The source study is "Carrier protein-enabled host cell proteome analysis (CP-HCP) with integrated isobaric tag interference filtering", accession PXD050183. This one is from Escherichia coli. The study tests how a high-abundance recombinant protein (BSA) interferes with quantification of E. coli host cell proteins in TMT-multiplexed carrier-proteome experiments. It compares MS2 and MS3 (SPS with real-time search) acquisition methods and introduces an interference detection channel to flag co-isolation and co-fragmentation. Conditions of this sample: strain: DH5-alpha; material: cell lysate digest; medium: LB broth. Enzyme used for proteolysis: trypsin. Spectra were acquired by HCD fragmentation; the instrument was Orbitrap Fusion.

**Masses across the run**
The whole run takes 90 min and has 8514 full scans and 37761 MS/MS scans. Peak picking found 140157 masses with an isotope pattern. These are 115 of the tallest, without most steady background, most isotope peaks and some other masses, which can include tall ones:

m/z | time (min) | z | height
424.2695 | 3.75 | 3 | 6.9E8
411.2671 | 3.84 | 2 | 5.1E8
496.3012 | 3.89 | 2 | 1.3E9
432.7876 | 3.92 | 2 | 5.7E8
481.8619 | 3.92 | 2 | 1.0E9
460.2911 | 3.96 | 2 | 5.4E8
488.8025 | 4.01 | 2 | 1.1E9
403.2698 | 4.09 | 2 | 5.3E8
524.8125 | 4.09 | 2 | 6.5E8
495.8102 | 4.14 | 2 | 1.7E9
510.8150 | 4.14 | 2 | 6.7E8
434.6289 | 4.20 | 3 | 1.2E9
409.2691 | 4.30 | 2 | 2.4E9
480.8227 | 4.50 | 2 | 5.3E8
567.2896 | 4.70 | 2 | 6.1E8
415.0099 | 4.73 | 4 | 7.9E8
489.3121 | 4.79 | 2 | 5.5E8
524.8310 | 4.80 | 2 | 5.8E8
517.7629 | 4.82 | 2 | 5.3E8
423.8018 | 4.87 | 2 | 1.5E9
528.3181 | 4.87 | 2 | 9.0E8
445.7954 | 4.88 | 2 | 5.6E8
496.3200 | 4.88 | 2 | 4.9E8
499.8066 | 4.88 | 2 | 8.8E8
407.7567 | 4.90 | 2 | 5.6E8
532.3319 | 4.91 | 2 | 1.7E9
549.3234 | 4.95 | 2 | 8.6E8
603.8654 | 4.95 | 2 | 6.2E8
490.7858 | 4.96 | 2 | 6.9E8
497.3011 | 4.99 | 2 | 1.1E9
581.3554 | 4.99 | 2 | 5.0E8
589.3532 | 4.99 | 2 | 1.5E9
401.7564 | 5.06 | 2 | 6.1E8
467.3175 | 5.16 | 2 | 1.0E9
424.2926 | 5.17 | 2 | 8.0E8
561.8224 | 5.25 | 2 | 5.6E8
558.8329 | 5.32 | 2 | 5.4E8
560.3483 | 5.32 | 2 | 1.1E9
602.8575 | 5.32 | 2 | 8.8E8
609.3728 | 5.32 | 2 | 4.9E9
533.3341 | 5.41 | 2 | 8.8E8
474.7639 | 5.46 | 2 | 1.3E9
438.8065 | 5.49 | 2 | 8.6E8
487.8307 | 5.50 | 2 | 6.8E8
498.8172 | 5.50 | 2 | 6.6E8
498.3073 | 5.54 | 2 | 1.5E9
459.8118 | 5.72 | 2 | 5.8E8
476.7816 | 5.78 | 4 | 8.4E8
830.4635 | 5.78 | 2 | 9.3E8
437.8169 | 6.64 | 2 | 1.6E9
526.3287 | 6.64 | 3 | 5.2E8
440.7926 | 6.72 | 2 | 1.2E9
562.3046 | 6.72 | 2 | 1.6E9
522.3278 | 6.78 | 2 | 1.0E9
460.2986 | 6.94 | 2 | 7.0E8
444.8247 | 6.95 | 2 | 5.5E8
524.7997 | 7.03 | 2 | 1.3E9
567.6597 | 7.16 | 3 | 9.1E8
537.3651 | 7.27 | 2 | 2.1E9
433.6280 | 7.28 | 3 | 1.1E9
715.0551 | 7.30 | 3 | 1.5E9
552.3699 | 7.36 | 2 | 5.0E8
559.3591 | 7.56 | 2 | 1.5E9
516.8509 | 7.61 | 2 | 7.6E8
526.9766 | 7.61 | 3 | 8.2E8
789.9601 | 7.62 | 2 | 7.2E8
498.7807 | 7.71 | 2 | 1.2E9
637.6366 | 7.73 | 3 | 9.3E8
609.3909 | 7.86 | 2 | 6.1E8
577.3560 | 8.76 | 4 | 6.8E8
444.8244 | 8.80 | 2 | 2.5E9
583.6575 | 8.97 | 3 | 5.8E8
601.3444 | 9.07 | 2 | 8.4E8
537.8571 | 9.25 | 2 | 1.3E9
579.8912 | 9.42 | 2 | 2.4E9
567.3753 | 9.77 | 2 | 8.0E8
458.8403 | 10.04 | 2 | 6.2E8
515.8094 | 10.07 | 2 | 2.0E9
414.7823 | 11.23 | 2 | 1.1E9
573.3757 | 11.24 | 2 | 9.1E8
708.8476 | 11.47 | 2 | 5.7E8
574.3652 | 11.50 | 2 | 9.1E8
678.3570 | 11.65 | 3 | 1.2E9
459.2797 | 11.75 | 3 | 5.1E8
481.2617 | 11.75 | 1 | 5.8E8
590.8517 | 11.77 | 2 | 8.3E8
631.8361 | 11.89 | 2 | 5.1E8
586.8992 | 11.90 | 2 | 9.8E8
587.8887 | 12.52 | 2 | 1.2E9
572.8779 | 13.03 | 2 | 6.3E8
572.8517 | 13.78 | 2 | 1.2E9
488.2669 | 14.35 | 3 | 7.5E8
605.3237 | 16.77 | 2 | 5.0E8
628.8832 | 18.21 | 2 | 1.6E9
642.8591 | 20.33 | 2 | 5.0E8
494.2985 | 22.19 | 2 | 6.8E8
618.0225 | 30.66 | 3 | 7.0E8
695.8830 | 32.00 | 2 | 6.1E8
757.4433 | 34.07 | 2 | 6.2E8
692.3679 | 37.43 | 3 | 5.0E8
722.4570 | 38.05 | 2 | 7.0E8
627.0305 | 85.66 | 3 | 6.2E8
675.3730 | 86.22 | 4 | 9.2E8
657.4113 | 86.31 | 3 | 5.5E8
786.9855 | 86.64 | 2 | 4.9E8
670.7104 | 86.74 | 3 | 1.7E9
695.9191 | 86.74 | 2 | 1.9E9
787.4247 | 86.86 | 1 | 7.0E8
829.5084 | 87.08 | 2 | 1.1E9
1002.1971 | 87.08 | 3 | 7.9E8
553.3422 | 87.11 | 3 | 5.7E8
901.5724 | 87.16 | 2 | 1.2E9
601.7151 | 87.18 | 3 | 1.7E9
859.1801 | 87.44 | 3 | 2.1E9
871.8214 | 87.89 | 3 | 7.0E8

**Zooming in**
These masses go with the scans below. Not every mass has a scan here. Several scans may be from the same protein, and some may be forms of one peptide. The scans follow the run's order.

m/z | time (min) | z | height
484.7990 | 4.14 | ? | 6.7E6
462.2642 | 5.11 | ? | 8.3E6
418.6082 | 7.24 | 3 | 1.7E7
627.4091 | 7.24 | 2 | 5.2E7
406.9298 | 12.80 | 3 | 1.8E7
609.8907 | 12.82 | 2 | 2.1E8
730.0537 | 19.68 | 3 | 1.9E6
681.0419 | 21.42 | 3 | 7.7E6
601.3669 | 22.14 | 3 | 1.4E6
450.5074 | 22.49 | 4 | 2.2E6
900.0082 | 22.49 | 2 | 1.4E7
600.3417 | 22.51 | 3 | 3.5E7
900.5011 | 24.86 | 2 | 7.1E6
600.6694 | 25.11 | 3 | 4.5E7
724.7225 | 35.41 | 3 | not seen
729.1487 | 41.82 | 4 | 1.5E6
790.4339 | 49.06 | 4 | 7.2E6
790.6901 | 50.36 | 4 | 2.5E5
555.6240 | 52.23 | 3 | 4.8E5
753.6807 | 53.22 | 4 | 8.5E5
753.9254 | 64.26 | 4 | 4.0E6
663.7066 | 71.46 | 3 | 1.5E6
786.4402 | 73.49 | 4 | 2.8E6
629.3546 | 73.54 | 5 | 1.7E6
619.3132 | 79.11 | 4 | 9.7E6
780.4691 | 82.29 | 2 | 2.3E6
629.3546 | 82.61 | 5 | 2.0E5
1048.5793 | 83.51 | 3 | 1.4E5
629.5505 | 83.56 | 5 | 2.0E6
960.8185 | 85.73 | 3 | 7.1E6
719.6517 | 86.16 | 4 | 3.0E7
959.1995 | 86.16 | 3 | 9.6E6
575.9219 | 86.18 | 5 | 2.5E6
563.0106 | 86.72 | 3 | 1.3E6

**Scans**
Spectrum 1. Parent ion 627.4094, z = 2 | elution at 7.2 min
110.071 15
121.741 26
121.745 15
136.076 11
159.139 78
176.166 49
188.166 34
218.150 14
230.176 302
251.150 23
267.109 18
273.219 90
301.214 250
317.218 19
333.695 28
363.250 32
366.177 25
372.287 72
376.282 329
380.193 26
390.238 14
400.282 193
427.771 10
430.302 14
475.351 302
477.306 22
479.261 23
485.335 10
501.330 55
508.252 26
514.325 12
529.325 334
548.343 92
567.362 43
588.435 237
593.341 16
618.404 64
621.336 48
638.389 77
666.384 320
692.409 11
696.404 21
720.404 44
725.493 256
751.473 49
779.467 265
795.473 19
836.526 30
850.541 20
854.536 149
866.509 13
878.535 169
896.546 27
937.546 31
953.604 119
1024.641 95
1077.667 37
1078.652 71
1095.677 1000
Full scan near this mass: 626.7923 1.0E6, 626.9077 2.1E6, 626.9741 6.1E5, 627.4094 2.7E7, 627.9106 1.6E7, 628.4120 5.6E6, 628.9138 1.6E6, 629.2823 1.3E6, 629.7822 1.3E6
Proposed peptide: (tmt)-AVEHLVK(tmt) (secure)
From: Phosphocarrier protein HPr (ptsH, P0AA06)
Marked peaks: 110.071 = imm H, 251.150 = internal-HL, 267.109 = internal-EH, 273.219 = a1, 301.214 = b1, 333.695 = b4++, 363.250 = y4++, 366.177 = internal-VEH, 372.287 = a2, 376.282 = y1, 380.193 = internal-EHL, 390.238 = b5++, 400.282 = b2, 427.771 = y5++, 475.351 = y2, 477.306 = y6++, 501.330 = a3, 529.325 = b3, 588.435 = y3, 618.404 = parent-H2O++, 638.389 = a4, 666.384 = b4, 725.493 = y4, 751.473 = a5, 779.467 = b5, 836.526 = y5-H2O, 850.541 = a6, 854.536 = y5, 878.535 = b6, 953.604 = y6

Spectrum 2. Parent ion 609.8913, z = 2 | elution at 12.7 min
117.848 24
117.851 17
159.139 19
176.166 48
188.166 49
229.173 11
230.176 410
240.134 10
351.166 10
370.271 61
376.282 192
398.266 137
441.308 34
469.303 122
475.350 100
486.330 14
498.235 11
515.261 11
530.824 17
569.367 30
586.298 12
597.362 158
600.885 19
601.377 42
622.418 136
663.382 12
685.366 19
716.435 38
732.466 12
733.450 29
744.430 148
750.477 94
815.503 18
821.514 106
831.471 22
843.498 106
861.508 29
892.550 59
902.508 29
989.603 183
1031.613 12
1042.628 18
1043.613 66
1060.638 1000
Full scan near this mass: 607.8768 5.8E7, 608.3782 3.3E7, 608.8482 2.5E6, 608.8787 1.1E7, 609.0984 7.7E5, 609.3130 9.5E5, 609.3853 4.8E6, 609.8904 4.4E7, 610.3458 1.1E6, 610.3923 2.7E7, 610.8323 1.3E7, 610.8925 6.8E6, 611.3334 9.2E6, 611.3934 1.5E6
Proposed peptide: (tmt)-PAAQFVK(tmt) (secure)
From: Phosphocarrier protein HPr (ptsH, P0AA06)
Marked peaks: 370.271 = a2, 376.282 = y1, 398.266 = b2, 441.308 = a3, 469.303 = b3, 475.350 = y2, 569.367 = a4, 597.362 = b4, 600.885 = parent-H2O++, 601.377 = parent-NH3++, 622.418 = y3, 716.435 = a5, 732.466 = y4-H2O, 733.450 = y4-NH3, 744.430 = b5, 750.477 = y4, 815.503 = a6, 821.514 = y5, 843.498 = b6, 892.550 = y6

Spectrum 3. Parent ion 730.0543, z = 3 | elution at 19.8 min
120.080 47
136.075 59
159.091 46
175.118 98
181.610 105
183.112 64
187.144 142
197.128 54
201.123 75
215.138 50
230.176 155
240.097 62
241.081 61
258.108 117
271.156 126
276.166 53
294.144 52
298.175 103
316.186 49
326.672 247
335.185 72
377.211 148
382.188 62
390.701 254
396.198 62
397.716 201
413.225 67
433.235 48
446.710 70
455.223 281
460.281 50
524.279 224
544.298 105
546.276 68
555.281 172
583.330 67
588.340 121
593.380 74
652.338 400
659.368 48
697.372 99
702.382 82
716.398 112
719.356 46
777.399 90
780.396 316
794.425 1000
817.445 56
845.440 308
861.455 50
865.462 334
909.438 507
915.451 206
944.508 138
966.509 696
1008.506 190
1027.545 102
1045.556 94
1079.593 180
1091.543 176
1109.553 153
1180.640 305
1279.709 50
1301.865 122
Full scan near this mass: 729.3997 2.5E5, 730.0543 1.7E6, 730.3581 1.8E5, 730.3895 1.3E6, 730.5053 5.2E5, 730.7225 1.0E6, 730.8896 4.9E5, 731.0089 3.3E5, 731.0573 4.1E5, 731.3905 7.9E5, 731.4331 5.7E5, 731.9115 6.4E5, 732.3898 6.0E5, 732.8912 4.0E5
Proposed peptide: (tmt)-M(ox)FQQEVTITAPNGLHTR (secure)
From: Phosphocarrier protein HPr (ptsH, P0AA06)
Marked peaks: 120.080 = imm F, 175.118 = y1, 183.112 = internal-VT-H2O, 187.144 = internal-TI-CO, 197.128 = internal-TI-H2O, 201.123 = internal-VT, 215.138 = internal-TI, 240.097 = internal-QE-H2O, 258.108 = internal-QE, 276.166 = y2, 298.175 = internal-TIT-H2O, 316.186 = internal-TIT, 396.198 = y3-NH3, 397.716 = y7++, 413.225 = y3, 433.235 = y8++, 583.330 = y5, 652.338 = b3, 697.372 = y6, 777.399 = y7-NH3, 780.396 = b4, 794.425 = y7, 865.462 = y8, 909.438 = b5, 944.508 = b6-CH4SO, 966.509 = y9, 1008.506 = b6, 1045.556 = b7-CH4SO, 1079.593 = y10, 1091.543 = b7-H2O, 1109.553 = b7, 1180.640 = y11, 1279.709 = y12

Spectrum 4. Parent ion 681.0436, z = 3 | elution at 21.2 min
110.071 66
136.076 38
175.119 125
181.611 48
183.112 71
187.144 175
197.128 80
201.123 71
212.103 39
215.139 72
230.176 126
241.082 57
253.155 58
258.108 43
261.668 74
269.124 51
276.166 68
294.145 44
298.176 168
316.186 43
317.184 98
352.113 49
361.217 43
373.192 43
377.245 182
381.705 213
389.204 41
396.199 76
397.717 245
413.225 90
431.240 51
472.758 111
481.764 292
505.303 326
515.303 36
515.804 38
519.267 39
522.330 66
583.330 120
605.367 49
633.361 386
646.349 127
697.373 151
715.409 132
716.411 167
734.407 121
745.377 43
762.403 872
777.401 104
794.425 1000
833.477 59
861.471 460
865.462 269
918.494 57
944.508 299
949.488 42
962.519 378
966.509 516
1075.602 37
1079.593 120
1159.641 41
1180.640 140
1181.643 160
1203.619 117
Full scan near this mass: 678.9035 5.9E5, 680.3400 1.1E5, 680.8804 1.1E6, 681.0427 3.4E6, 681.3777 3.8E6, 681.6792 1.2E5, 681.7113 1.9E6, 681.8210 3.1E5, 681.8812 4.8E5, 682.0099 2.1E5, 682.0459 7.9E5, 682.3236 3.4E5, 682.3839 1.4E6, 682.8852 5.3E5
Compared with scan 3, this peptide measures about 147.03 Da lighter. The peaks in common include that scan's y5, y6, y7, y7++, y8, y9, y10 and y11. Shifted by that mass: scan 3's b4 to 633.361 (b3 here), b5 to 762.403 (b4 here), b6 to 861.471 (b5 here), b7 to 962.519 (b6 here).
Proposed peptide: (tmt)-FQQEVTITAPNGLHTR (secure)
From: Phosphocarrier protein HPr (ptsH, P0AA06)
Marked peaks: 110.071 = imm H, 175.119 = y1, 183.112 = internal-VT-H2O, 187.144 = internal-TI-CO, 197.128 = internal-TI-H2O, 201.123 = internal-VT, 212.103 = internal-PN, 215.139 = internal-TI, 258.108 = internal-QE, 269.124 = internal-PNG, 276.166 = y2, 298.176 = internal-TIT-H2O, 316.186 = internal-TIT, 389.204 = y7-NH3++, 396.199 = y3-NH3, 397.717 = y7++, 413.225 = y3, 519.267 = internal-PNGLH, 583.330 = y5, 633.361 = b3, 697.373 = y6, 734.407 = a4, 745.377 = b4-NH3, 762.403 = b4, 777.401 = y7-NH3, 794.425 = y7, 833.477 = a5, 861.471 = b5, 865.462 = y8, 944.508 = b6-H2O, 949.488 = y9-NH3, 962.519 = b6, 966.509 = y9, 1075.602 = b7, 1079.593 = y10, 1180.640 = y11, 1181.643 = y11 isotope

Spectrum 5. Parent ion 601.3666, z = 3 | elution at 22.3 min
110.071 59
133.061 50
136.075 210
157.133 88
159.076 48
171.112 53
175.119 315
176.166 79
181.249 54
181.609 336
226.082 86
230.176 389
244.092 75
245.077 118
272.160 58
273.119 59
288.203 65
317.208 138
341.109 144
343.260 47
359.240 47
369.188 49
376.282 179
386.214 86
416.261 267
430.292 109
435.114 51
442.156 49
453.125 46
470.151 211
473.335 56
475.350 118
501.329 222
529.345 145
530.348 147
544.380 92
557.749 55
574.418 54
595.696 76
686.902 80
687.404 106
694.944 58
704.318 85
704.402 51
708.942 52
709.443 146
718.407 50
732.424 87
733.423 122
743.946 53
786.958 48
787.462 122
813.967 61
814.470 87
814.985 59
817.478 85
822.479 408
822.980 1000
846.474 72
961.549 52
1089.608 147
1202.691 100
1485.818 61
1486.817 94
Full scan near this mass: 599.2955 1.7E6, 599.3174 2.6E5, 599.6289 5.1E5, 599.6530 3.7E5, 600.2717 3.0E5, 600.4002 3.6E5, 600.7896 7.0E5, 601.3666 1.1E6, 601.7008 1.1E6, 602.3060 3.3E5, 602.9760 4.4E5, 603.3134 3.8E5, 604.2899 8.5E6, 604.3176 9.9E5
Proposed peptide: (tmt)-SIAVIGASMK(tmt)PNR (secure)
From: Peptidyl-lysine N-acetyltransferase PatZ (patZ, P76594)
Marked peaks: 175.119 = y1, 317.208 = b1, 369.188 = y3-NH3, 386.214 = y3, 430.292 = b2, 473.335 = a3, 501.329 = b3, 595.696 = parent-NH3+++, 686.902 = y11++, 687.404 = y11++ isotope, 708.942 = b10++, 814.470 = b12++, 961.549 = y6, 1089.608 = y8, 1202.691 = y9

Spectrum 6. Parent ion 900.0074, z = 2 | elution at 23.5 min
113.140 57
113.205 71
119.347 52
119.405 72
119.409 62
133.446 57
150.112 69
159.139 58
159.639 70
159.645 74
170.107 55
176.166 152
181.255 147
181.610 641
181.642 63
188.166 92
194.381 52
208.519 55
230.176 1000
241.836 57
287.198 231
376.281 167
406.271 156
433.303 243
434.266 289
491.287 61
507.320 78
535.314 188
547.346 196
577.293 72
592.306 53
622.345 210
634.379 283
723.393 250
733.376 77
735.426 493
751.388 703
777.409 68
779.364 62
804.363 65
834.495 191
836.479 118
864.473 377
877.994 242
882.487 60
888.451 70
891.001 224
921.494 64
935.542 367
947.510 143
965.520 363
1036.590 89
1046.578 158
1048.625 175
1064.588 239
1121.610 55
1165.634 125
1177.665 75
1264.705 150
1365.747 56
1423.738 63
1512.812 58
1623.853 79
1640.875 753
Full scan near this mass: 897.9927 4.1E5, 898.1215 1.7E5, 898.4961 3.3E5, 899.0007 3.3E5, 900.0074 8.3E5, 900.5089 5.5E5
Proposed peptide: (tmt)-GFTSEITVTSNGK(tmt) (secure)
From: Phosphocarrier protein HPr (ptsH, P0AA06)
Marked peaks: 287.198 = b1, 376.281 = y1, 406.271 = a2, 433.303 = y2, 434.266 = b2, 507.320 = a3, 535.314 = b3, 547.346 = y3, 622.345 = b4, 634.379 = y4, 723.393 = a5, 733.376 = b5-H2O, 735.426 = y5, 751.388 = b5, 834.495 = y6, 836.479 = a6, 864.473 = b6, 891.001 = parent-H2O++, 935.542 = y7, 947.510 = b7-H2O, 965.520 = b7, 1036.590 = a8, 1046.578 = b8-H2O, 1048.625 = y8, 1064.588 = b8, 1165.634 = b9, 1177.665 = y9, 1264.705 = y10, 1365.747 = y11, 1423.738 = b12, 1512.812 = y12

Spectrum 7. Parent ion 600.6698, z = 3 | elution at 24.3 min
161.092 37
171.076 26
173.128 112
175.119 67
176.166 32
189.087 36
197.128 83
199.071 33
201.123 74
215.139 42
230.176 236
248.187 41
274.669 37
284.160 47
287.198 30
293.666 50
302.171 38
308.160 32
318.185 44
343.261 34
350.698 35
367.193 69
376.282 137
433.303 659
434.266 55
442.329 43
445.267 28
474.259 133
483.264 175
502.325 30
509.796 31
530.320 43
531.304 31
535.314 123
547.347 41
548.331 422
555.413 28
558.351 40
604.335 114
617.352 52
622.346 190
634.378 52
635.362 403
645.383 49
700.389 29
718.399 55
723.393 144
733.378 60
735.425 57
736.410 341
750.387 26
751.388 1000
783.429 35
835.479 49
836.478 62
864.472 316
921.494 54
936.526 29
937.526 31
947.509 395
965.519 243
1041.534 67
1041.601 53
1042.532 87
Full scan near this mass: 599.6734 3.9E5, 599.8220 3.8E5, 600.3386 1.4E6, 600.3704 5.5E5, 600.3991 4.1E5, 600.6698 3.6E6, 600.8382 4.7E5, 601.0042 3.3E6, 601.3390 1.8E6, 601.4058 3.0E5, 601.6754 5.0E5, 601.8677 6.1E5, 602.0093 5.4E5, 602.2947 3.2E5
Compared with scan 6, the neutral mass is about 0.99 Da heavier. Shared peaks include scan 6's b2, b3, b4, b5, b6, b7, y1 and y2. Moved by the same mass: scan 6's y3 to 548.331, y4 to 635.362, y5 to 736.410, y6 to 835.479, y7 to 936.526.
Proposed peptide: (tmt)-GFTSEITVTSN(deam)GK(tmt) (secure)
From: Phosphocarrier protein HPr (ptsH, P0AA06)
Marked peaks: 161.092 = internal-TS-CO, 171.076 = internal-TS-H2O, 173.128 = internal-TV-CO, 189.087 = internal-TS, 197.128 = internal-IT-H2O, 201.123 = internal-TV, 215.139 = internal-IT, 274.669 = y3++, 287.198 = b1, 318.185 = y4++, 376.282 = y1, 433.303 = y2, 434.266 = b2, 530.320 = y3-H2O, 531.304 = y3-NH3, 535.314 = b3, 548.331 = y3, 604.335 = b4-H2O, 617.352 = y4-H2O, 622.346 = b4, 635.362 = y4, 718.399 = y5-H2O, 723.393 = a5, 733.378 = b5-H2O, 736.410 = y5, 751.388 = b5, 835.479 = y6, 836.478 = a6, 864.472 = b6, 936.526 = y7, 937.526 = a7, 947.509 = b7-H2O, 965.519 = b7

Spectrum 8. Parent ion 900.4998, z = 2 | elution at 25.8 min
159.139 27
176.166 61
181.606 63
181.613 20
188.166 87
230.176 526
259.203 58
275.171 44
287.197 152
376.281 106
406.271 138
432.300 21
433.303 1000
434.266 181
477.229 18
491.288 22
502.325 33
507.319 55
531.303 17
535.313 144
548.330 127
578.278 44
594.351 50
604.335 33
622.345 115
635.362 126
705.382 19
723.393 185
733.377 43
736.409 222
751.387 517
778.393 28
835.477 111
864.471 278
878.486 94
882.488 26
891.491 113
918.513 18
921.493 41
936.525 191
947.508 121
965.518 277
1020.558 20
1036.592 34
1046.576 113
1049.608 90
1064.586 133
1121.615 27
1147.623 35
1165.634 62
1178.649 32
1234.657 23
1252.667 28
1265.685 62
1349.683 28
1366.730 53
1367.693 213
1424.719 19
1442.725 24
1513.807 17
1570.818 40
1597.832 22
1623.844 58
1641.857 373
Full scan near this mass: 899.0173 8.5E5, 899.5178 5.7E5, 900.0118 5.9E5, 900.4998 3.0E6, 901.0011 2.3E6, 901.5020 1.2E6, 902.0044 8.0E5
Same neutral mass as scan 7, in a different charge state, but 2 min later. Shared peaks include that scan's b7, y1, y2, y3, y4, y5, y6 and y7.
Proposed peptide: (tmt)-GFTSEITVTSN(deam)GK(tmt) (secure)
From: Phosphocarrier protein HPr (ptsH, P0AA06)
Marked peaks: 259.203 = a1, 287.197 = b1, 376.281 = y1, 406.271 = a2, 433.303 = y2, 434.266 = b2, 507.319 = a3, 531.303 = y3-NH3, 535.313 = b3, 548.330 = y3, 594.351 = a4, 604.335 = b4-H2O, 622.345 = b4, 635.362 = y4, 723.393 = a5, 733.377 = b5-H2O, 736.409 = y5, 751.387 = b5, 835.477 = y6, 864.471 = b6, 891.491 = parent-H2O++, 918.513 = y7-H2O, 936.525 = y7, 947.508 = b7-H2O, 965.518 = b7, 1036.592 = a8, 1046.576 = b8-H2O, 1049.608 = y8, 1064.586 = b8, 1147.623 = b9-H2O, 1165.634 = b9, 1178.649 = y9, 1234.657 = b10-H2O, 1252.667 = b10, 1265.685 = y10, 1349.683 = b11-H2O, 1366.730 = y11, 1367.693 = b11, 1424.719 = b12, 1513.807 = y12

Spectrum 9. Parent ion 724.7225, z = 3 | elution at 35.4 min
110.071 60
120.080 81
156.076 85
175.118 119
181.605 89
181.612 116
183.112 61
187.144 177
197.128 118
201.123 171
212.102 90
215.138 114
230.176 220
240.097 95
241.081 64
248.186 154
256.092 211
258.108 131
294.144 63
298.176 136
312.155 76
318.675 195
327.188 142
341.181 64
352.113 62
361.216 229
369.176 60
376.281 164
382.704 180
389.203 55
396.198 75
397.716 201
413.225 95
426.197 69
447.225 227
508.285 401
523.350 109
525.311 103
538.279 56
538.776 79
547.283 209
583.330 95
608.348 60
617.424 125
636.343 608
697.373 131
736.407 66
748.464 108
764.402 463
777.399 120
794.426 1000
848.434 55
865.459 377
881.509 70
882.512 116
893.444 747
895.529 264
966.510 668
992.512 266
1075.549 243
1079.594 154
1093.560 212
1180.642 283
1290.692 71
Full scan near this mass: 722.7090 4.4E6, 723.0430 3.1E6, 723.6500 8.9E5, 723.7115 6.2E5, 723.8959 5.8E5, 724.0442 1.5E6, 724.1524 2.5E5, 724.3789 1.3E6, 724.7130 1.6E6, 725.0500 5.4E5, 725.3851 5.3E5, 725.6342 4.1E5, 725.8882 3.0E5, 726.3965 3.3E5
Against scan 3, the neutral mass is about 16.00 Da lighter. Shared peaks include scan 3's y5, y6, y7, y7++, y8, y9, y10 and y11. Shifted by that mass: that scan's b3 to 636.343, b4 to 764.402, b5 to 893.444, b6 to 992.512, b7 to 1093.560.
Proposed peptide: (tmt)-MFQQEVTITAPNGLHTR (secure)
From: Phosphocarrier protein HPr (ptsH, P0AA06)
Marked peaks: 110.071 = imm H, 120.080 = imm F, 175.118 = y1, 183.112 = internal-VT-H2O, 187.144 = internal-TI-CO, 197.128 = internal-TI-H2O, 201.123 = internal-VT, 212.102 = internal-PN, 215.138 = internal-TI, 240.097 = internal-QE-H2O, 258.108 = internal-QE, 389.203 = y7-NH3++, 396.198 = y3-NH3, 397.716 = y7++, 413.225 = y3, 508.285 = b2, 583.330 = y5, 608.348 = a3, 636.343 = b3, 697.373 = y6, 764.402 = b4, 777.399 = y7-NH3, 794.426 = y7, 848.434 = y8-NH3, 865.459 = y8, 893.444 = b5, 966.510 = y9, 992.512 = b6, 1075.549 = b7-H2O, 1079.594 = y10, 1093.560 = b7, 1180.642 = y11

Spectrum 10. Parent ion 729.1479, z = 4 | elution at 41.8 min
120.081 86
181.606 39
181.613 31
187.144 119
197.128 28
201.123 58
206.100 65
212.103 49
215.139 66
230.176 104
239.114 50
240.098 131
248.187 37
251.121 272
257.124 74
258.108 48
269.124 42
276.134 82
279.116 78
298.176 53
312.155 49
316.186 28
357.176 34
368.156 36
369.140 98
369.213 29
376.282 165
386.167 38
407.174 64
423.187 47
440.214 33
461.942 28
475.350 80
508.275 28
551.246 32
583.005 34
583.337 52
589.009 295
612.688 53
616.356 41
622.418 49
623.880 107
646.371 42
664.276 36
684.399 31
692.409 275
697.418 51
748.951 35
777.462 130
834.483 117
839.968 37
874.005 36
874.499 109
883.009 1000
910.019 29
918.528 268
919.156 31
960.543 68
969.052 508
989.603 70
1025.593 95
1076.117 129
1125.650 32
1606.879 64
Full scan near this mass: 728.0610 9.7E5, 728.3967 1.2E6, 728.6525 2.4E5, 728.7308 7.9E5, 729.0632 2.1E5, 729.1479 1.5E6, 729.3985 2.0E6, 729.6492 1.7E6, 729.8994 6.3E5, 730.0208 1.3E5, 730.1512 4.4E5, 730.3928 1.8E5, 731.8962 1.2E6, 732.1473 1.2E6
Proposed peptide: MFQQEVTITAPNGLHTRPAAQFVK(tmt) (secure)
From: Phosphocarrier protein HPr (ptsH, P0AA06)
Marked peaks: 120.081 = imm F, 187.144 = internal-TI-CO, 197.128 = internal-TI-H2O, 201.123 = internal-VT, 212.103 = internal-PN, 215.139 = internal-TI, 239.114 = internal-HT, 240.098 = internal-QE-H2O, 251.121 = a2, 257.124 = internal-QQ, 258.108 = internal-QE, 269.124 = internal-PNG, 276.134 = internal-FQ, 279.116 = b2, 298.176 = internal-TIT-H2O, 316.186 = internal-TIT, 357.176 = internal-QEV, 368.156 = internal-QQE-H2O, 386.167 = internal-QQE, 407.174 = b3, 461.942 = y10+++, 475.350 = y2, 589.009 = y14+++, 612.688 = y15+++, 622.418 = y3, 623.880 = y9++, 646.371 = y16+++, 664.276 = b5, 692.409 = y10++, 748.951 = y11++, 777.462 = y12++, 834.483 = y13++, 874.005 = y14-H2O++, 874.499 = y14-NH3++, 883.009 = y14++, 910.019 = y15-NH3++, 918.528 = y15++, 960.543 = y16-NH3++, 969.052 = y16++, 989.603 = y7, 1025.593 = y17++, 1076.117 = y18++, 1125.650 = y19++

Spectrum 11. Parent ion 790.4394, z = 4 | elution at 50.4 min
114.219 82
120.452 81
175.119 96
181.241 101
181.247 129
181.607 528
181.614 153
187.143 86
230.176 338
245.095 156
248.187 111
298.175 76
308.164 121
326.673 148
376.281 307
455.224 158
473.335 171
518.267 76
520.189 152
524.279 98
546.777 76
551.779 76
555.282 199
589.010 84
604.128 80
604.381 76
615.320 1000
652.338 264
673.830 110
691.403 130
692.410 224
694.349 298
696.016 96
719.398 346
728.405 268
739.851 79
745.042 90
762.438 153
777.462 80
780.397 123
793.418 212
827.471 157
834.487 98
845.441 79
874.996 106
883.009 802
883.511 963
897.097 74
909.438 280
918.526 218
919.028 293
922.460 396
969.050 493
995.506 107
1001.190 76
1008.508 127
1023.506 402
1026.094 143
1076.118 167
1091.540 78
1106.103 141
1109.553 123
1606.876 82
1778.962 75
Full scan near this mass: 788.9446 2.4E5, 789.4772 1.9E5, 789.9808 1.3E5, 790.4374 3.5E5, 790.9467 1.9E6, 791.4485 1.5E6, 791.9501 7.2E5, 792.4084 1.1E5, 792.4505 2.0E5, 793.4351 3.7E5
Against scan 10, the neutral mass is about 245.17 Da heavier. Recurring here: scan 10's y10++, y12++, y13++, y14++, y14+++, y15++, y16++ and y18++. Shifted by that mass: scan 10's b2 to 524.279, b3 to 652.338, b5 to 909.438.
Proposed peptide: (tmt)-M(ox)FQQEVTITAPNGLHTRPAAQFVK(tmt) (secure)
From: Phosphocarrier protein HPr (ptsH, P0AA06)
Marked peaks: 376.281 = y1, 524.279 = b2, 589.010 = y14+++, 652.338 = b3, 692.410 = y10++, 777.462 = y12++, 780.397 = b4, 834.487 = y13++, 845.441 = b5-CH4SO, 883.009 = y14++, 883.511 = y14++ isotope, 909.438 = b5, 918.526 = y15++, 919.028 = y15++ isotope, 969.050 = y16++, 1008.508 = b6, 1076.118 = y18++, 1091.540 = b7-H2O, 1109.553 = b7

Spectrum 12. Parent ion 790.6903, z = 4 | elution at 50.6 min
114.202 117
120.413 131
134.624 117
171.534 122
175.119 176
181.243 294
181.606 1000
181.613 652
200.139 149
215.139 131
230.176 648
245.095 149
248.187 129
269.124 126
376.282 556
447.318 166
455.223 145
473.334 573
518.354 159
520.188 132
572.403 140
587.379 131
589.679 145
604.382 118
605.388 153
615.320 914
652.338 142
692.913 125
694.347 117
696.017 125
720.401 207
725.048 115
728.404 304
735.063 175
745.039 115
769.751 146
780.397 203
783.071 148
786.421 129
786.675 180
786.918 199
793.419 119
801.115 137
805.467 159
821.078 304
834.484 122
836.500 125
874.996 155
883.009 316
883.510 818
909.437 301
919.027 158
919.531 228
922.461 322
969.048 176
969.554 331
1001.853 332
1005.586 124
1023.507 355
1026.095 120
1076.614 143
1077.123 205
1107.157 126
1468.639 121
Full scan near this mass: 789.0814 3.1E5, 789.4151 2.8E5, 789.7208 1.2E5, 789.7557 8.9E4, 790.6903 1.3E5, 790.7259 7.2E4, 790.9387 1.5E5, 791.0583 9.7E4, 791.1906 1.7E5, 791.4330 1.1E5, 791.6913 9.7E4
Proposed peptide: (tmt)-M(ox)FQQEVTITAPN(deam)GLHTRPAAQFVK(tmt) (outside chance); or (tmt)-M(ox)FQQEVTITAPNGLHTRPAAQ(deam)FVK(tmt) (outside chance)
Same sequence; the site is what is uncertain.
From: Phosphocarrier protein HPr (ptsH, P0AA06), if the peptide is right
Marked peaks, taking the likeliest candidate: 376.282 = y1, 605.388 = y3-NH3, 652.338 = b3, 780.397 = b4, 874.996 = y14-NH3++, 883.510 = y14++, 909.437 = b5, 919.027 = y15++, 919.531 = y15++ isotope, 969.554 = y16++, 1026.095 = y17++, 1076.614 = y18++, 1077.123 = y18++ isotope

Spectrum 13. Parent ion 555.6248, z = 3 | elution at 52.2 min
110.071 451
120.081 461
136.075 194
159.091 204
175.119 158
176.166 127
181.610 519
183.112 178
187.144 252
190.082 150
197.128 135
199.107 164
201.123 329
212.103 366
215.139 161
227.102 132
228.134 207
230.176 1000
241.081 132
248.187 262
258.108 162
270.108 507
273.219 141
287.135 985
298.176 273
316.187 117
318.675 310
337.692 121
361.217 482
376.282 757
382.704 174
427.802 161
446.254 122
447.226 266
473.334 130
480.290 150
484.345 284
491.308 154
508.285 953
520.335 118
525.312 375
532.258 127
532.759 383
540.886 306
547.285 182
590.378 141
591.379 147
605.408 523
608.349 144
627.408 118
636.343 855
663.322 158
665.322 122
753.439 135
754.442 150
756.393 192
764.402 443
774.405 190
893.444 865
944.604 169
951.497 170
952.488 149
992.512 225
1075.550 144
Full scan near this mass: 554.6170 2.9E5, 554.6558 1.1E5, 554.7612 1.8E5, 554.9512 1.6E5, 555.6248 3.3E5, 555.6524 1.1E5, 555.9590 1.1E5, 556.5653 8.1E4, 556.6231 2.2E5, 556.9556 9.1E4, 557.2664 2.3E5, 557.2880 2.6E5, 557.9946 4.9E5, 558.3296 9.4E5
Compared with scan 9, the neutral mass is about 507.29 Da lighter. Recurring here: scan 9's b2, b3, b4, b5 and b6. Moved by the same mass: scan 9's y6 to 190.082 (y2 here), y7 to 287.135 (y3 here).
Proposed peptide: (tmt)-MFQQEVTITAPNG (secure)
From: Phosphocarrier protein HPr (ptsH, P0AA06)
Marked peaks: 120.081 = imm F, 190.082 = y2, 270.108 = y3-NH3, 287.135 = y3, 298.176 = internal-TIT-H2O, 316.187 = internal-TIT, 361.217 = b1, 480.290 = a2, 508.285 = b2, 608.349 = a3, 636.343 = b3, 764.402 = b4, 893.444 = b5, 992.512 = b6, 1075.550 = b7-H2O

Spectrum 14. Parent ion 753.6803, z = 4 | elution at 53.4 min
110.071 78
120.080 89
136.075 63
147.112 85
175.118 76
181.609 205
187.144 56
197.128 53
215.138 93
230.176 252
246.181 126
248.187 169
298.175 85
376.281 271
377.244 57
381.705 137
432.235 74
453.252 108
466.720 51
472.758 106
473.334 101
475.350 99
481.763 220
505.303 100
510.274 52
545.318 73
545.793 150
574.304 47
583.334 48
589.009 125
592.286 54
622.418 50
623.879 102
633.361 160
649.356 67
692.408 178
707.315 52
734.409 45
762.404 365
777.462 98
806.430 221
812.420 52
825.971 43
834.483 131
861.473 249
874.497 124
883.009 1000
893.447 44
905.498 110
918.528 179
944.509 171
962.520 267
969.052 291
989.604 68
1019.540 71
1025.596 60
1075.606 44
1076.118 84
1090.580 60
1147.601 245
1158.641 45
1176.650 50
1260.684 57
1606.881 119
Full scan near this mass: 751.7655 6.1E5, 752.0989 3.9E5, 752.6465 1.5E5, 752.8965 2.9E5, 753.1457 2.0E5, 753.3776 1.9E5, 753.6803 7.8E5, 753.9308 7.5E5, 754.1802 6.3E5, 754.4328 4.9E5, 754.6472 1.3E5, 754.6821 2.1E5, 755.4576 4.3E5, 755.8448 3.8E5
Relative to scan 10, the neutral mass is about 98.13 Da heavier. Recurring here: scan 10's y12++, y13++, y14++, y14+++, y15++, y16++, y17++ and y18++. Shifted by that mass: that scan's b2 to 377.244 (b1 here), b3 to 505.303 (b2 here), b5 to 762.404 (b4 here).
Proposed peptide: (tmt)-FQQEVTITAPNGLHTRPAAQFVK(tmt) (secure)
From: Phosphocarrier protein HPr (ptsH, P0AA06)
Marked peaks: 110.071 = imm H, 120.080 = imm F, 187.144 = internal-TI-CO, 197.128 = internal-TI-H2O, 215.138 = internal-TI, 376.281 = y1, 377.244 = b1, 475.350 = y2, 505.303 = b2, 589.009 = y14+++, 622.418 = y3, 623.879 = y9++, 633.361 = b3, 692.408 = y10++, 734.409 = a4, 762.404 = b4, 777.462 = y12++, 825.971 = y13-NH3++, 834.483 = y13++, 861.473 = b5, 874.497 = y14-NH3++, 883.009 = y14++, 918.528 = y15++, 944.509 = b6-H2O, 962.520 = b6, 969.052 = y16++, 989.604 = y7, 1025.596 = y17++, 1075.606 = b7, 1076.118 = y18++, 1158.641 = b8-H2O, 1176.650 = b8, 1260.684 = b21-NH3++

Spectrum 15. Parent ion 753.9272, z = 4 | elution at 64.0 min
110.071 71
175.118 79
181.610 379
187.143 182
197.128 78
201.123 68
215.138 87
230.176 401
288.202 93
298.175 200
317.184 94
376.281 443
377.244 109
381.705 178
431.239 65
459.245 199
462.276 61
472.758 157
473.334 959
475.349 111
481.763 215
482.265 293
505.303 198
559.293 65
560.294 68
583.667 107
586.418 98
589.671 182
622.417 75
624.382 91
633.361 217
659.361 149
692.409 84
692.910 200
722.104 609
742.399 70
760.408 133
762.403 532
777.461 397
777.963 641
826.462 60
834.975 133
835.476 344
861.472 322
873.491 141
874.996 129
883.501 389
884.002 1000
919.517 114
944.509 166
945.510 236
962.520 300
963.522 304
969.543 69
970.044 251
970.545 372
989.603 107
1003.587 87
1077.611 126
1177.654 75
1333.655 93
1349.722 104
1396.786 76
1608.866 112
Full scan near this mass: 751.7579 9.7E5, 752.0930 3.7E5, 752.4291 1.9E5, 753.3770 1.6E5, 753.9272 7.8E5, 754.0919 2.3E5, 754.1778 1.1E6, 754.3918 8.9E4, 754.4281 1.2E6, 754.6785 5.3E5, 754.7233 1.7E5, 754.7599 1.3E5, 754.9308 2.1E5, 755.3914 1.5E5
Compared with scan 14, this peptide measures about 0.99 Da heavier. Shared peaks include that scan's b5, b6, y1, y2, y3, y7, y10++ and y12++. Shifted by that mass, divided by the ion's charge: scan 14's y13++ to 834.975, y14++ to 883.501, y16++ to 969.543.
Proposed peptide: (tmt)-FQQEVTITAPN(deam)GLHTRPAAQFVK(tmt) (secure)
From: Phosphocarrier protein HPr (ptsH, P0AA06)
Marked peaks: 110.071 = imm H, 376.281 = y1, 377.244 = b1, 475.349 = y2, 505.303 = b2, 622.417 = y3, 633.361 = b3, 692.409 = y10++, 762.403 = b4, 777.461 = y12++, 777.963 = y12++ isotope, 826.462 = y13-NH3++, 834.975 = y13++, 861.472 = b5, 874.996 = y14-NH3++, 883.501 = y14++, 944.509 = b6-H2O, 945.510 = b6-NH3, 962.520 = b6, 963.522 = b6 isotope, 969.543 = y16++, 989.603 = y7

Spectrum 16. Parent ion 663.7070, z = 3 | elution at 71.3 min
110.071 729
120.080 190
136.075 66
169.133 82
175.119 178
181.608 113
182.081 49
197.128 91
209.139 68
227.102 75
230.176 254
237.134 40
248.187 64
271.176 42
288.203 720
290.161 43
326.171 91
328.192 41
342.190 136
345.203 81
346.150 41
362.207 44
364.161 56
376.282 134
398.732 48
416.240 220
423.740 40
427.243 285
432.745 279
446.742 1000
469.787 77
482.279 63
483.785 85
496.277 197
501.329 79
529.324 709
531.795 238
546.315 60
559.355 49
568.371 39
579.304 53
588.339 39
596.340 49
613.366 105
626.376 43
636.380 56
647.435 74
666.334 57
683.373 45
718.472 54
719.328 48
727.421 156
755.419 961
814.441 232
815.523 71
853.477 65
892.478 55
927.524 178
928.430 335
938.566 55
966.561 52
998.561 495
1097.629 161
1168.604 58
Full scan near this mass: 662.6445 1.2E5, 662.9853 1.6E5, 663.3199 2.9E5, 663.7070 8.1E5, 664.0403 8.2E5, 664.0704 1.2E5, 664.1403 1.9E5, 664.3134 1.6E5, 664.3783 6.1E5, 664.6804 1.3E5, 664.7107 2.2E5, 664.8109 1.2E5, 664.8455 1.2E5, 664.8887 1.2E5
Proposed peptide: (tmt)-DALPEHVAISNPLDLR (secure)
From: Peptidyl-lysine N-acetyltransferase PatZ (patZ, P76594)
Marked peaks: 110.071 = imm H, 175.119 = y1, 209.139 = internal-HV-CO, 227.102 = internal-PE, 237.134 = internal-HV, 271.176 = y2-NH3, 288.203 = y2, 326.171 = internal-PLD, 345.203 = b1, 346.150 = internal-PEH-H2O, 364.161 = internal-PEH, 416.240 = b2, 446.742 = b6++, 496.277 = b7++, 501.329 = a3, 529.324 = b3, 531.795 = b8++, 588.339 = b9++, 596.340 = y5-NH3, 613.366 = y5, 626.376 = b4, 727.421 = y6, 755.419 = b5, 814.441 = y7, 892.478 = b6, 927.524 = y8, 998.561 = y9, 1097.629 = y10

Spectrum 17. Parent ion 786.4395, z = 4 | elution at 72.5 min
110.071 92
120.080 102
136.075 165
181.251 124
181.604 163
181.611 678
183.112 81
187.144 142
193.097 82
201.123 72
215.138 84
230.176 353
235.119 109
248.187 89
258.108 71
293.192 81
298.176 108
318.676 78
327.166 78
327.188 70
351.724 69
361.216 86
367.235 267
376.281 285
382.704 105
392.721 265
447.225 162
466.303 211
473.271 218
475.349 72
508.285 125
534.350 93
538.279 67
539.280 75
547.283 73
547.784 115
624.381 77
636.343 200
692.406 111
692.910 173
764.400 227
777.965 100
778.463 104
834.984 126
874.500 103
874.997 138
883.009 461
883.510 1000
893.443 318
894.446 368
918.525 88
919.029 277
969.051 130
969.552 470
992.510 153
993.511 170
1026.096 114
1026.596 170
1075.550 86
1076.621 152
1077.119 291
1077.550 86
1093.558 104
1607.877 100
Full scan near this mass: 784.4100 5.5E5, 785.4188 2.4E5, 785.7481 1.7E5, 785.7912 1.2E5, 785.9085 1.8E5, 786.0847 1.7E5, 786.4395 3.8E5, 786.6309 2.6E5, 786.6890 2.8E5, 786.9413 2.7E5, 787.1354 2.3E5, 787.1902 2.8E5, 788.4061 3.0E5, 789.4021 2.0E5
Relative to scan 10, this peptide measures about 229.17 Da heavier. Recurring here: that scan's y2, y10++, y14++, y15++ and y16++. Shifted by that mass: that scan's b2 to 508.285, b3 to 636.343, b5 to 893.443.
Proposed peptide: (tmt)-MFQQEVTITAPNGLHTRPAAQFVK(tmt) (secure)
From: Phosphocarrier protein HPr (ptsH, P0AA06)
Marked peaks: 110.071 = imm H, 120.080 = imm F, 361.216 = b1, 376.281 = y1, 475.349 = y2, 508.285 = b2, 636.343 = b3, 692.406 = y10++, 692.910 = y10++ isotope, 764.400 = b4, 874.500 = y14-NH3++, 874.997 = y14-NH3++ isotope, 883.009 = y14++, 893.443 = b5, 918.525 = y15++, 969.051 = y16++, 992.510 = b6, 993.511 = b6 isotope, 1075.550 = b7-H2O, 1077.550 = b17++, 1093.558 = b7

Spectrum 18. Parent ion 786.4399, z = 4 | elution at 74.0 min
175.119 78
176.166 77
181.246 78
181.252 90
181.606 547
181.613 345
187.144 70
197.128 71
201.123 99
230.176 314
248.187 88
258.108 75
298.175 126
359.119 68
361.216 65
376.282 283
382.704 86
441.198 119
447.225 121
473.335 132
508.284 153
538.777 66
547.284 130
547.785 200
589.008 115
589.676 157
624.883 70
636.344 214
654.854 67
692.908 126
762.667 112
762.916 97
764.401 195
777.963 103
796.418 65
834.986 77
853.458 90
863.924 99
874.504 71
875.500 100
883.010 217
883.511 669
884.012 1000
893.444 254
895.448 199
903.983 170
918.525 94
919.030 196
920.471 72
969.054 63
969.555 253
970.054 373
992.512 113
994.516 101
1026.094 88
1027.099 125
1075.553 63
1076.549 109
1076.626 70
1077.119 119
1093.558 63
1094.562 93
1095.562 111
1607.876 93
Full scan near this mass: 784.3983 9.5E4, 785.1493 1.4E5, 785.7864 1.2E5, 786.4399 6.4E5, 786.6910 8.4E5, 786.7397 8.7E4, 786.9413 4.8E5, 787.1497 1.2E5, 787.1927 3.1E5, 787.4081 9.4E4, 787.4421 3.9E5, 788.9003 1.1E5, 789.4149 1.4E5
The same precursor as scan 17, but 2 min later. Shared peaks include scan 17's b4, b5, b6, b7, y1, y14++, y15++ and y16++.
Proposed peptide: (tmt)-MFQQEVTITAPNGLHTRPAAQFVK(tmt) (probable)
From: Phosphocarrier protein HPr (ptsH, P0AA06)
Marked peaks: 361.216 = b1, 376.282 = y1, 508.284 = b2, 589.008 = y14+++, 636.344 = b3, 764.401 = b4, 874.504 = y14-NH3++, 883.010 = y14++, 893.444 = b5, 918.525 = y15++, 919.030 = y15++ isotope, 969.054 = y16++, 992.512 = b6, 1075.553 = b7-H2O, 1076.549 = b7-NH3, 1093.558 = b7

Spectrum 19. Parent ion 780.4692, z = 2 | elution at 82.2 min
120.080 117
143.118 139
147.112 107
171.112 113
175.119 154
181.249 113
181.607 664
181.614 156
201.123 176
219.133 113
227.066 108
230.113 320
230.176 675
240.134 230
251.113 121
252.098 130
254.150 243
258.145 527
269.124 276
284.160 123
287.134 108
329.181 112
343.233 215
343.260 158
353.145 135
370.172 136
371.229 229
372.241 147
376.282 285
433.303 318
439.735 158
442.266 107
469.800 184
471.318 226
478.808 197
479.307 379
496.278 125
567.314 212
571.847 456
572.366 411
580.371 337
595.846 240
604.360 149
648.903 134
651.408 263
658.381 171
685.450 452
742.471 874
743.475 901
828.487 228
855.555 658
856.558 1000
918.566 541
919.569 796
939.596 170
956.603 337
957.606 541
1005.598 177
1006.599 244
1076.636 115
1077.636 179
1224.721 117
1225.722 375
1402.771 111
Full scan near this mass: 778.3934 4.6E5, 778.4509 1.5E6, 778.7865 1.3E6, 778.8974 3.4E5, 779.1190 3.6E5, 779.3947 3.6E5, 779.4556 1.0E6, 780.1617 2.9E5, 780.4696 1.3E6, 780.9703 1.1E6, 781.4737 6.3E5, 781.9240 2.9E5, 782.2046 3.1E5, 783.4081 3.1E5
Proposed peptide: (tmt)-LQTLGLTQGTVVT (secure)
From: Phosphocarrier protein HPr (ptsH, P0AA06)
Marked peaks: 201.123 = y2-H2O, 219.133 = y2, 240.134 = internal-GTV-H2O, 258.145 = internal-GTV, 343.260 = b1, 471.318 = b2, 572.366 = b3, 685.450 = b4, 742.471 = b5, 855.555 = b6, 956.603 = b7, 1224.721 = b10-H2O, 1225.722 = b10-NH3

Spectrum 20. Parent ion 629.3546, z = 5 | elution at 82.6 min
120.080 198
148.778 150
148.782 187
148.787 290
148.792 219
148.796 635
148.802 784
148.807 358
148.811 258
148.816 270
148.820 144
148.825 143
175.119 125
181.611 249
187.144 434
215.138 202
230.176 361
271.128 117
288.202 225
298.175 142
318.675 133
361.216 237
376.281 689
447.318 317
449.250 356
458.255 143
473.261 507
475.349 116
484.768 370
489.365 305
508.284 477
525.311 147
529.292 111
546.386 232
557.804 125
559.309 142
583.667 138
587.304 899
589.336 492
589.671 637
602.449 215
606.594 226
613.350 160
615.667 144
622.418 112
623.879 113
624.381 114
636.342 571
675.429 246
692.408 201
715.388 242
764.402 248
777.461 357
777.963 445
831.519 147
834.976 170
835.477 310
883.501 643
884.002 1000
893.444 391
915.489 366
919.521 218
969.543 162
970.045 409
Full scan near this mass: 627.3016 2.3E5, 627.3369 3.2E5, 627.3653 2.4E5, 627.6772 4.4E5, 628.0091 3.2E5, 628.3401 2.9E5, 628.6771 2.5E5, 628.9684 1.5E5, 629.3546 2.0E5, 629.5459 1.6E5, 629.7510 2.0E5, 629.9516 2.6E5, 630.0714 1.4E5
The same neutral mass as scan 18, at another charge, but 9 min later. The peaks in common include scan 18's b1, b2, b3, b4, b5 and y1.
Proposed peptide: (tmt)-MFQQEVTITAPNGLHTRPAAQFVK(tmt) (probable)
From: Phosphocarrier protein HPr (ptsH, P0AA06)
Marked peaks: 120.080 = imm F, 361.216 = b1, 376.281 = y1, 475.349 = y2, 508.284 = b2, 622.418 = y3, 623.879 = y9++, 624.381 = y9++ isotope, 636.342 = b3, 692.408 = y10++, 764.402 = b4, 777.461 = y12++, 777.963 = y12++ isotope, 893.444 = b5

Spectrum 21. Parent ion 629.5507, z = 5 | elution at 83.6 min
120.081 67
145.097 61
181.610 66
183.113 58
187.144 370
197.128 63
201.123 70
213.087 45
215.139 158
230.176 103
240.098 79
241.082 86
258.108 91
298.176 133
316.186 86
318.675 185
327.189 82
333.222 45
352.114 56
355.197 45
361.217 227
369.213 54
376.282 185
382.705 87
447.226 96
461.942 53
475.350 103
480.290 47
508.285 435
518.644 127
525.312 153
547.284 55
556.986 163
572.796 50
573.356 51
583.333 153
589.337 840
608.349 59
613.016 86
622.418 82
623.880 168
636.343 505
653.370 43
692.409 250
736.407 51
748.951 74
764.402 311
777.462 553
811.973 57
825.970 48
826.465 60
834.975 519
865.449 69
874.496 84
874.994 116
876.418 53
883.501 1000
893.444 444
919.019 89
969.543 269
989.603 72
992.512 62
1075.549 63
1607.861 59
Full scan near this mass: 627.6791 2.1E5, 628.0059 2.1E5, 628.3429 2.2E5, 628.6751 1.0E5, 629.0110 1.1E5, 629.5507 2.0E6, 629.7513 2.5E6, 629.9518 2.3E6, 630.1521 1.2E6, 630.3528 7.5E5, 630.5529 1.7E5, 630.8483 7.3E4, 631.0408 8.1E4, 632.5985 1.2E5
Against scan 20, this peptide measures about 0.98 Da heavier. Recurring here: scan 20's b4, b5, y1, y2, y3, y9++, y10++ and y12++.
Proposed peptide: (tmt)-MFQQEVTITAPN(deam)GLHTRPAAQFVK(tmt) (secure)
From: Phosphocarrier protein HPr (ptsH, P0AA06)
Marked peaks: 120.081 = imm F, 183.113 = internal-VT-H2O, 187.144 = internal-TI-CO, 197.128 = internal-TI-H2O, 201.123 = internal-VT, 213.087 = internal-PN(deam), 215.139 = internal-TI, 240.098 = internal-QE-H2O, 258.108 = internal-QE, 298.176 = internal-TIT-H2O, 316.186 = internal-TIT, 376.282 = y1, 461.942 = y10+++, 475.350 = y2, 480.290 = a2, 508.285 = b2, 518.644 = y12+++, 556.986 = y13+++, 573.356 = y8++, 589.337 = y14+++, 608.349 = a3, 613.016 = y15+++, 622.418 = y3, 623.880 = y9++, 636.343 = b3, 692.409 = y10++, 736.407 = a4, 748.951 = y11++, 764.402 = b4, 777.462 = y12++, 825.970 = y13-H2O++, 826.465 = y13-NH3++, 834.975 = y13++, 865.449 = a5, 874.496 = y14-H2O++, 874.994 = y14-NH3++, 876.418 = b5-NH3, 883.501 = y14++, 893.444 = b5, 919.019 = y15++, 969.543 = y16++, 989.603 = y7, 992.512 = b6, 1075.549 = b7-H2O

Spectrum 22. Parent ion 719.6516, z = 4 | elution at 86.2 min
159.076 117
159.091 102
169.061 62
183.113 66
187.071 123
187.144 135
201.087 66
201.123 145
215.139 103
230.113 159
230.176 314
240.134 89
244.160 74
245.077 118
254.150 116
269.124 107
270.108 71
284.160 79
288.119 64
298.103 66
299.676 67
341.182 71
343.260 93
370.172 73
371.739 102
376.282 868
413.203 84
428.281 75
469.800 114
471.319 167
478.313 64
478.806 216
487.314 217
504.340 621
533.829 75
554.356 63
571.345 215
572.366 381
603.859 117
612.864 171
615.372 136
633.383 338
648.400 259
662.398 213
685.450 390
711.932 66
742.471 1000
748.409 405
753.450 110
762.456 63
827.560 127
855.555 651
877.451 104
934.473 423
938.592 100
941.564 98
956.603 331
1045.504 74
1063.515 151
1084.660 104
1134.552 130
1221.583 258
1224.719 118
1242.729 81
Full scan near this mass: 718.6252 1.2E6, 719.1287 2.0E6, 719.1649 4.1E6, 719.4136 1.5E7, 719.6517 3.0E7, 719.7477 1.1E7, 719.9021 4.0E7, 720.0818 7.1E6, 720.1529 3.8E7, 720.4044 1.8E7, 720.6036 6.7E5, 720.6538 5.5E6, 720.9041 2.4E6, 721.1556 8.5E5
Compared with scan 19, the neutral mass is about 1315.65 Da heavier. The peaks in common include scan 19's b1, b2, b3, b4, b5, b6 and b7.
Proposed peptide: (tmt)-LQTLGLTQGTVVTISAEGEDEQK(tmt) (secure)
From: Phosphocarrier protein HPr (ptsH, P0AA06)
Marked peaks: 159.076 = internal-GT, 169.061 = internal-EG-H2O, 183.113 = internal-TV-H2O, 187.071 = internal-EG, 187.144 = internal-TL-CO, 201.087 = internal-AE, 201.123 = internal-TV, 215.139 = internal-TL, 230.113 = internal-QT, 244.160 = y2-NH3++, 245.077 = internal-ED, 270.108 = internal-SAE-H2O, 288.119 = internal-SAE, 343.260 = b1, 376.282 = y1, 471.319 = b2, 487.314 = y2-NH3, 504.340 = y2, 554.356 = b3-H2O, 572.366 = b3, 615.372 = y3-H2O, 633.383 = y3, 685.450 = b4, 742.471 = b5, 748.409 = y4, 827.560 = a6, 855.555 = b6, 877.451 = y5, 934.473 = y6, 938.592 = b7-H2O, 956.603 = b7, 1045.504 = y7-H2O, 1063.515 = y7, 1084.660 = b8, 1134.552 = y8, 1221.583 = y9, 1224.719 = b10-H2O, 1242.729 = b10

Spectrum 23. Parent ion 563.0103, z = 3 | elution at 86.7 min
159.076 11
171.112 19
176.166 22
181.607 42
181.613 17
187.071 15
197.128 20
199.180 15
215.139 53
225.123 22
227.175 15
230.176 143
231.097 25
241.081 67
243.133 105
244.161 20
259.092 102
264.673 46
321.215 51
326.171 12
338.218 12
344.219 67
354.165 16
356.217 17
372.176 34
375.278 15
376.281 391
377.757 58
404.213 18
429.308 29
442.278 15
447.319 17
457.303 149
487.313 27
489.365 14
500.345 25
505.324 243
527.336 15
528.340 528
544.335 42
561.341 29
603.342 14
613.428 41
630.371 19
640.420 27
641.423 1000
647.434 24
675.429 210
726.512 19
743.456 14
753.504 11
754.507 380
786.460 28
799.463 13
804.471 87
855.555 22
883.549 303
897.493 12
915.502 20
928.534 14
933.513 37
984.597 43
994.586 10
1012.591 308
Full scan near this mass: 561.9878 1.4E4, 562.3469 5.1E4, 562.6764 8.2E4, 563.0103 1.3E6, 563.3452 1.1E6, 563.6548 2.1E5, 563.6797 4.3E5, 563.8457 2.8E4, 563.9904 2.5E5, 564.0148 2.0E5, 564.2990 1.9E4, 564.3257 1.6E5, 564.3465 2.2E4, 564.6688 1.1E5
Proposed peptide: (tmt)-NLALLEELGEK(tmt) (secure)
From: Peptidyl-lysine N-acetyltransferase PatZ (patZ, P76594)
Marked peaks: 159.076 = internal-GE-CO, 171.112 = internal-LG, 187.071 = internal-GE, 215.139 = internal-LE-CO, 225.123 = internal-LE-H2O, 231.097 = internal-EE-CO, 241.081 = internal-EE-H2O, 243.133 = internal-LE, 244.161 = y2-H2O++, 259.092 = internal-EE, 338.218 = y4++, 344.219 = b1, 376.281 = y1, 429.308 = a2, 457.303 = b2, 487.313 = y2-H2O, 500.345 = a3, 505.324 = y2, 528.340 = b3, 544.335 = y3-H2O, 613.428 = a4, 641.423 = b4, 675.429 = y4, 726.512 = a5, 754.507 = b5, 786.460 = y5-H2O, 804.471 = y5, 855.555 = a6, 883.549 = b6, 915.502 = y6-H2O, 933.513 = y6, 984.597 = a7, 994.586 = b7-H2O, 1012.591 = b7

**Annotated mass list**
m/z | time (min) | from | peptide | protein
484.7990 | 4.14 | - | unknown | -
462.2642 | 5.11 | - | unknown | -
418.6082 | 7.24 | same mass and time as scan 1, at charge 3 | (tmt)-AVEHLVK(tmt) | ptsH
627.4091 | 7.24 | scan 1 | (tmt)-AVEHLVK(tmt) | ptsH
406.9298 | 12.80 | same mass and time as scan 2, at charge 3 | (tmt)-PAAQFVK(tmt) | ptsH
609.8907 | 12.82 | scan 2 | (tmt)-PAAQFVK(tmt) | ptsH
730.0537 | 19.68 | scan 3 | (tmt)-M(ox)FQQEVTITAPNGLHTR | ptsH
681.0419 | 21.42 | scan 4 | (tmt)-FQQEVTITAPNGLHTR | ptsH
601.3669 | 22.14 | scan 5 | (tmt)-SIAVIGASMK(tmt)PNR | patZ
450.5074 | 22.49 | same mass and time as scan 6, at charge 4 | (tmt)-GFTSEITVTSNGK(tmt) | ptsH
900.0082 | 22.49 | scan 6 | (tmt)-GFTSEITVTSNGK(tmt) | ptsH
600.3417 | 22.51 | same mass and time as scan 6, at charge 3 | (tmt)-GFTSEITVTSNGK(tmt) | ptsH
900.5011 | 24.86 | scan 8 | (tmt)-GFTSEITVTSN(deam)GK(tmt) | ptsH
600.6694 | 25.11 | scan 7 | (tmt)-GFTSEITVTSN(deam)GK(tmt) | ptsH
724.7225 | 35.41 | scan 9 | (tmt)-MFQQEVTITAPNGLHTR | ptsH
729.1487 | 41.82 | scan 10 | MFQQEVTITAPNGLHTRPAAQFVK(tmt) | ptsH
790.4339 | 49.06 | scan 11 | (tmt)-M(ox)FQQEVTITAPNGLHTRPAAQFVK(tmt) | ptsH
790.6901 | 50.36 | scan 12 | (tmt)-M(ox)FQQEVTITAPN(deam)GLHTRPAAQFVK(tmt) (only a guess) | ptsH, if the peptide is right
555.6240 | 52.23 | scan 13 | (tmt)-MFQQEVTITAPNG | ptsH
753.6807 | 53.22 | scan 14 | (tmt)-FQQEVTITAPNGLHTRPAAQFVK(tmt) | ptsH
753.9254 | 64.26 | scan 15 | (tmt)-FQQEVTITAPN(deam)GLHTRPAAQFVK(tmt) | ptsH
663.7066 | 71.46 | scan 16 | (tmt)-DALPEHVAISNPLDLR | patZ
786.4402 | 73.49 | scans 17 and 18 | (tmt)-MFQQEVTITAPNGLHTRPAAQFVK(tmt) | ptsH
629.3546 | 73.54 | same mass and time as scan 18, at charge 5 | (tmt)-MFQQEVTITAPNGLHTRPAAQFVK(tmt) | ptsH
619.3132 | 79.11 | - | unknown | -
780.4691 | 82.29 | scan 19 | (tmt)-LQTLGLTQGTVVT | ptsH
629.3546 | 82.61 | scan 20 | (tmt)-MFQQEVTITAPNGLHTRPAAQFVK(tmt) | ptsH
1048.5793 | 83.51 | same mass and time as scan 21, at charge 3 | (tmt)-MFQQEVTITAPN(deam)GLHTRPAAQFVK(tmt) | ptsH
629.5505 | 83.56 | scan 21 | (tmt)-MFQQEVTITAPN(deam)GLHTRPAAQFVK(tmt) | ptsH
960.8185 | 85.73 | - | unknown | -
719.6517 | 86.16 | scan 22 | (tmt)-LQTLGLTQGTVVTISAEGEDEQK(tmt) | ptsH
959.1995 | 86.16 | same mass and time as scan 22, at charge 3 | (tmt)-LQTLGLTQGTVVTISAEGEDEQK(tmt) | ptsH
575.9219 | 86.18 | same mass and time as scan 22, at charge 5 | (tmt)-LQTLGLTQGTVVTISAEGEDEQK(tmt) | ptsH
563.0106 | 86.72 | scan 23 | (tmt)-NLALLEELGEK(tmt) | patZ

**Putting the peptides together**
- Scans 1, 2, 3, 4, 6, 7, 8, 9, 10, 11, 13, 14, 15, 17, 18, 19, 20, 21 and 22: 10 peptides of Phosphocarrier protein HPr (ptsH, P0AA06). These scans cover residues 1-24, 28-40 and 50-79 of its 85 residues. Scan 12 may belong here too.
- Scans 5, 16 and 23: 3 peptides of Peptidyl-lysine N-acetyltransferase PatZ (patZ, P76594). These scans cover residues 14-26, 82-92 and 328-343 of its 886 residues.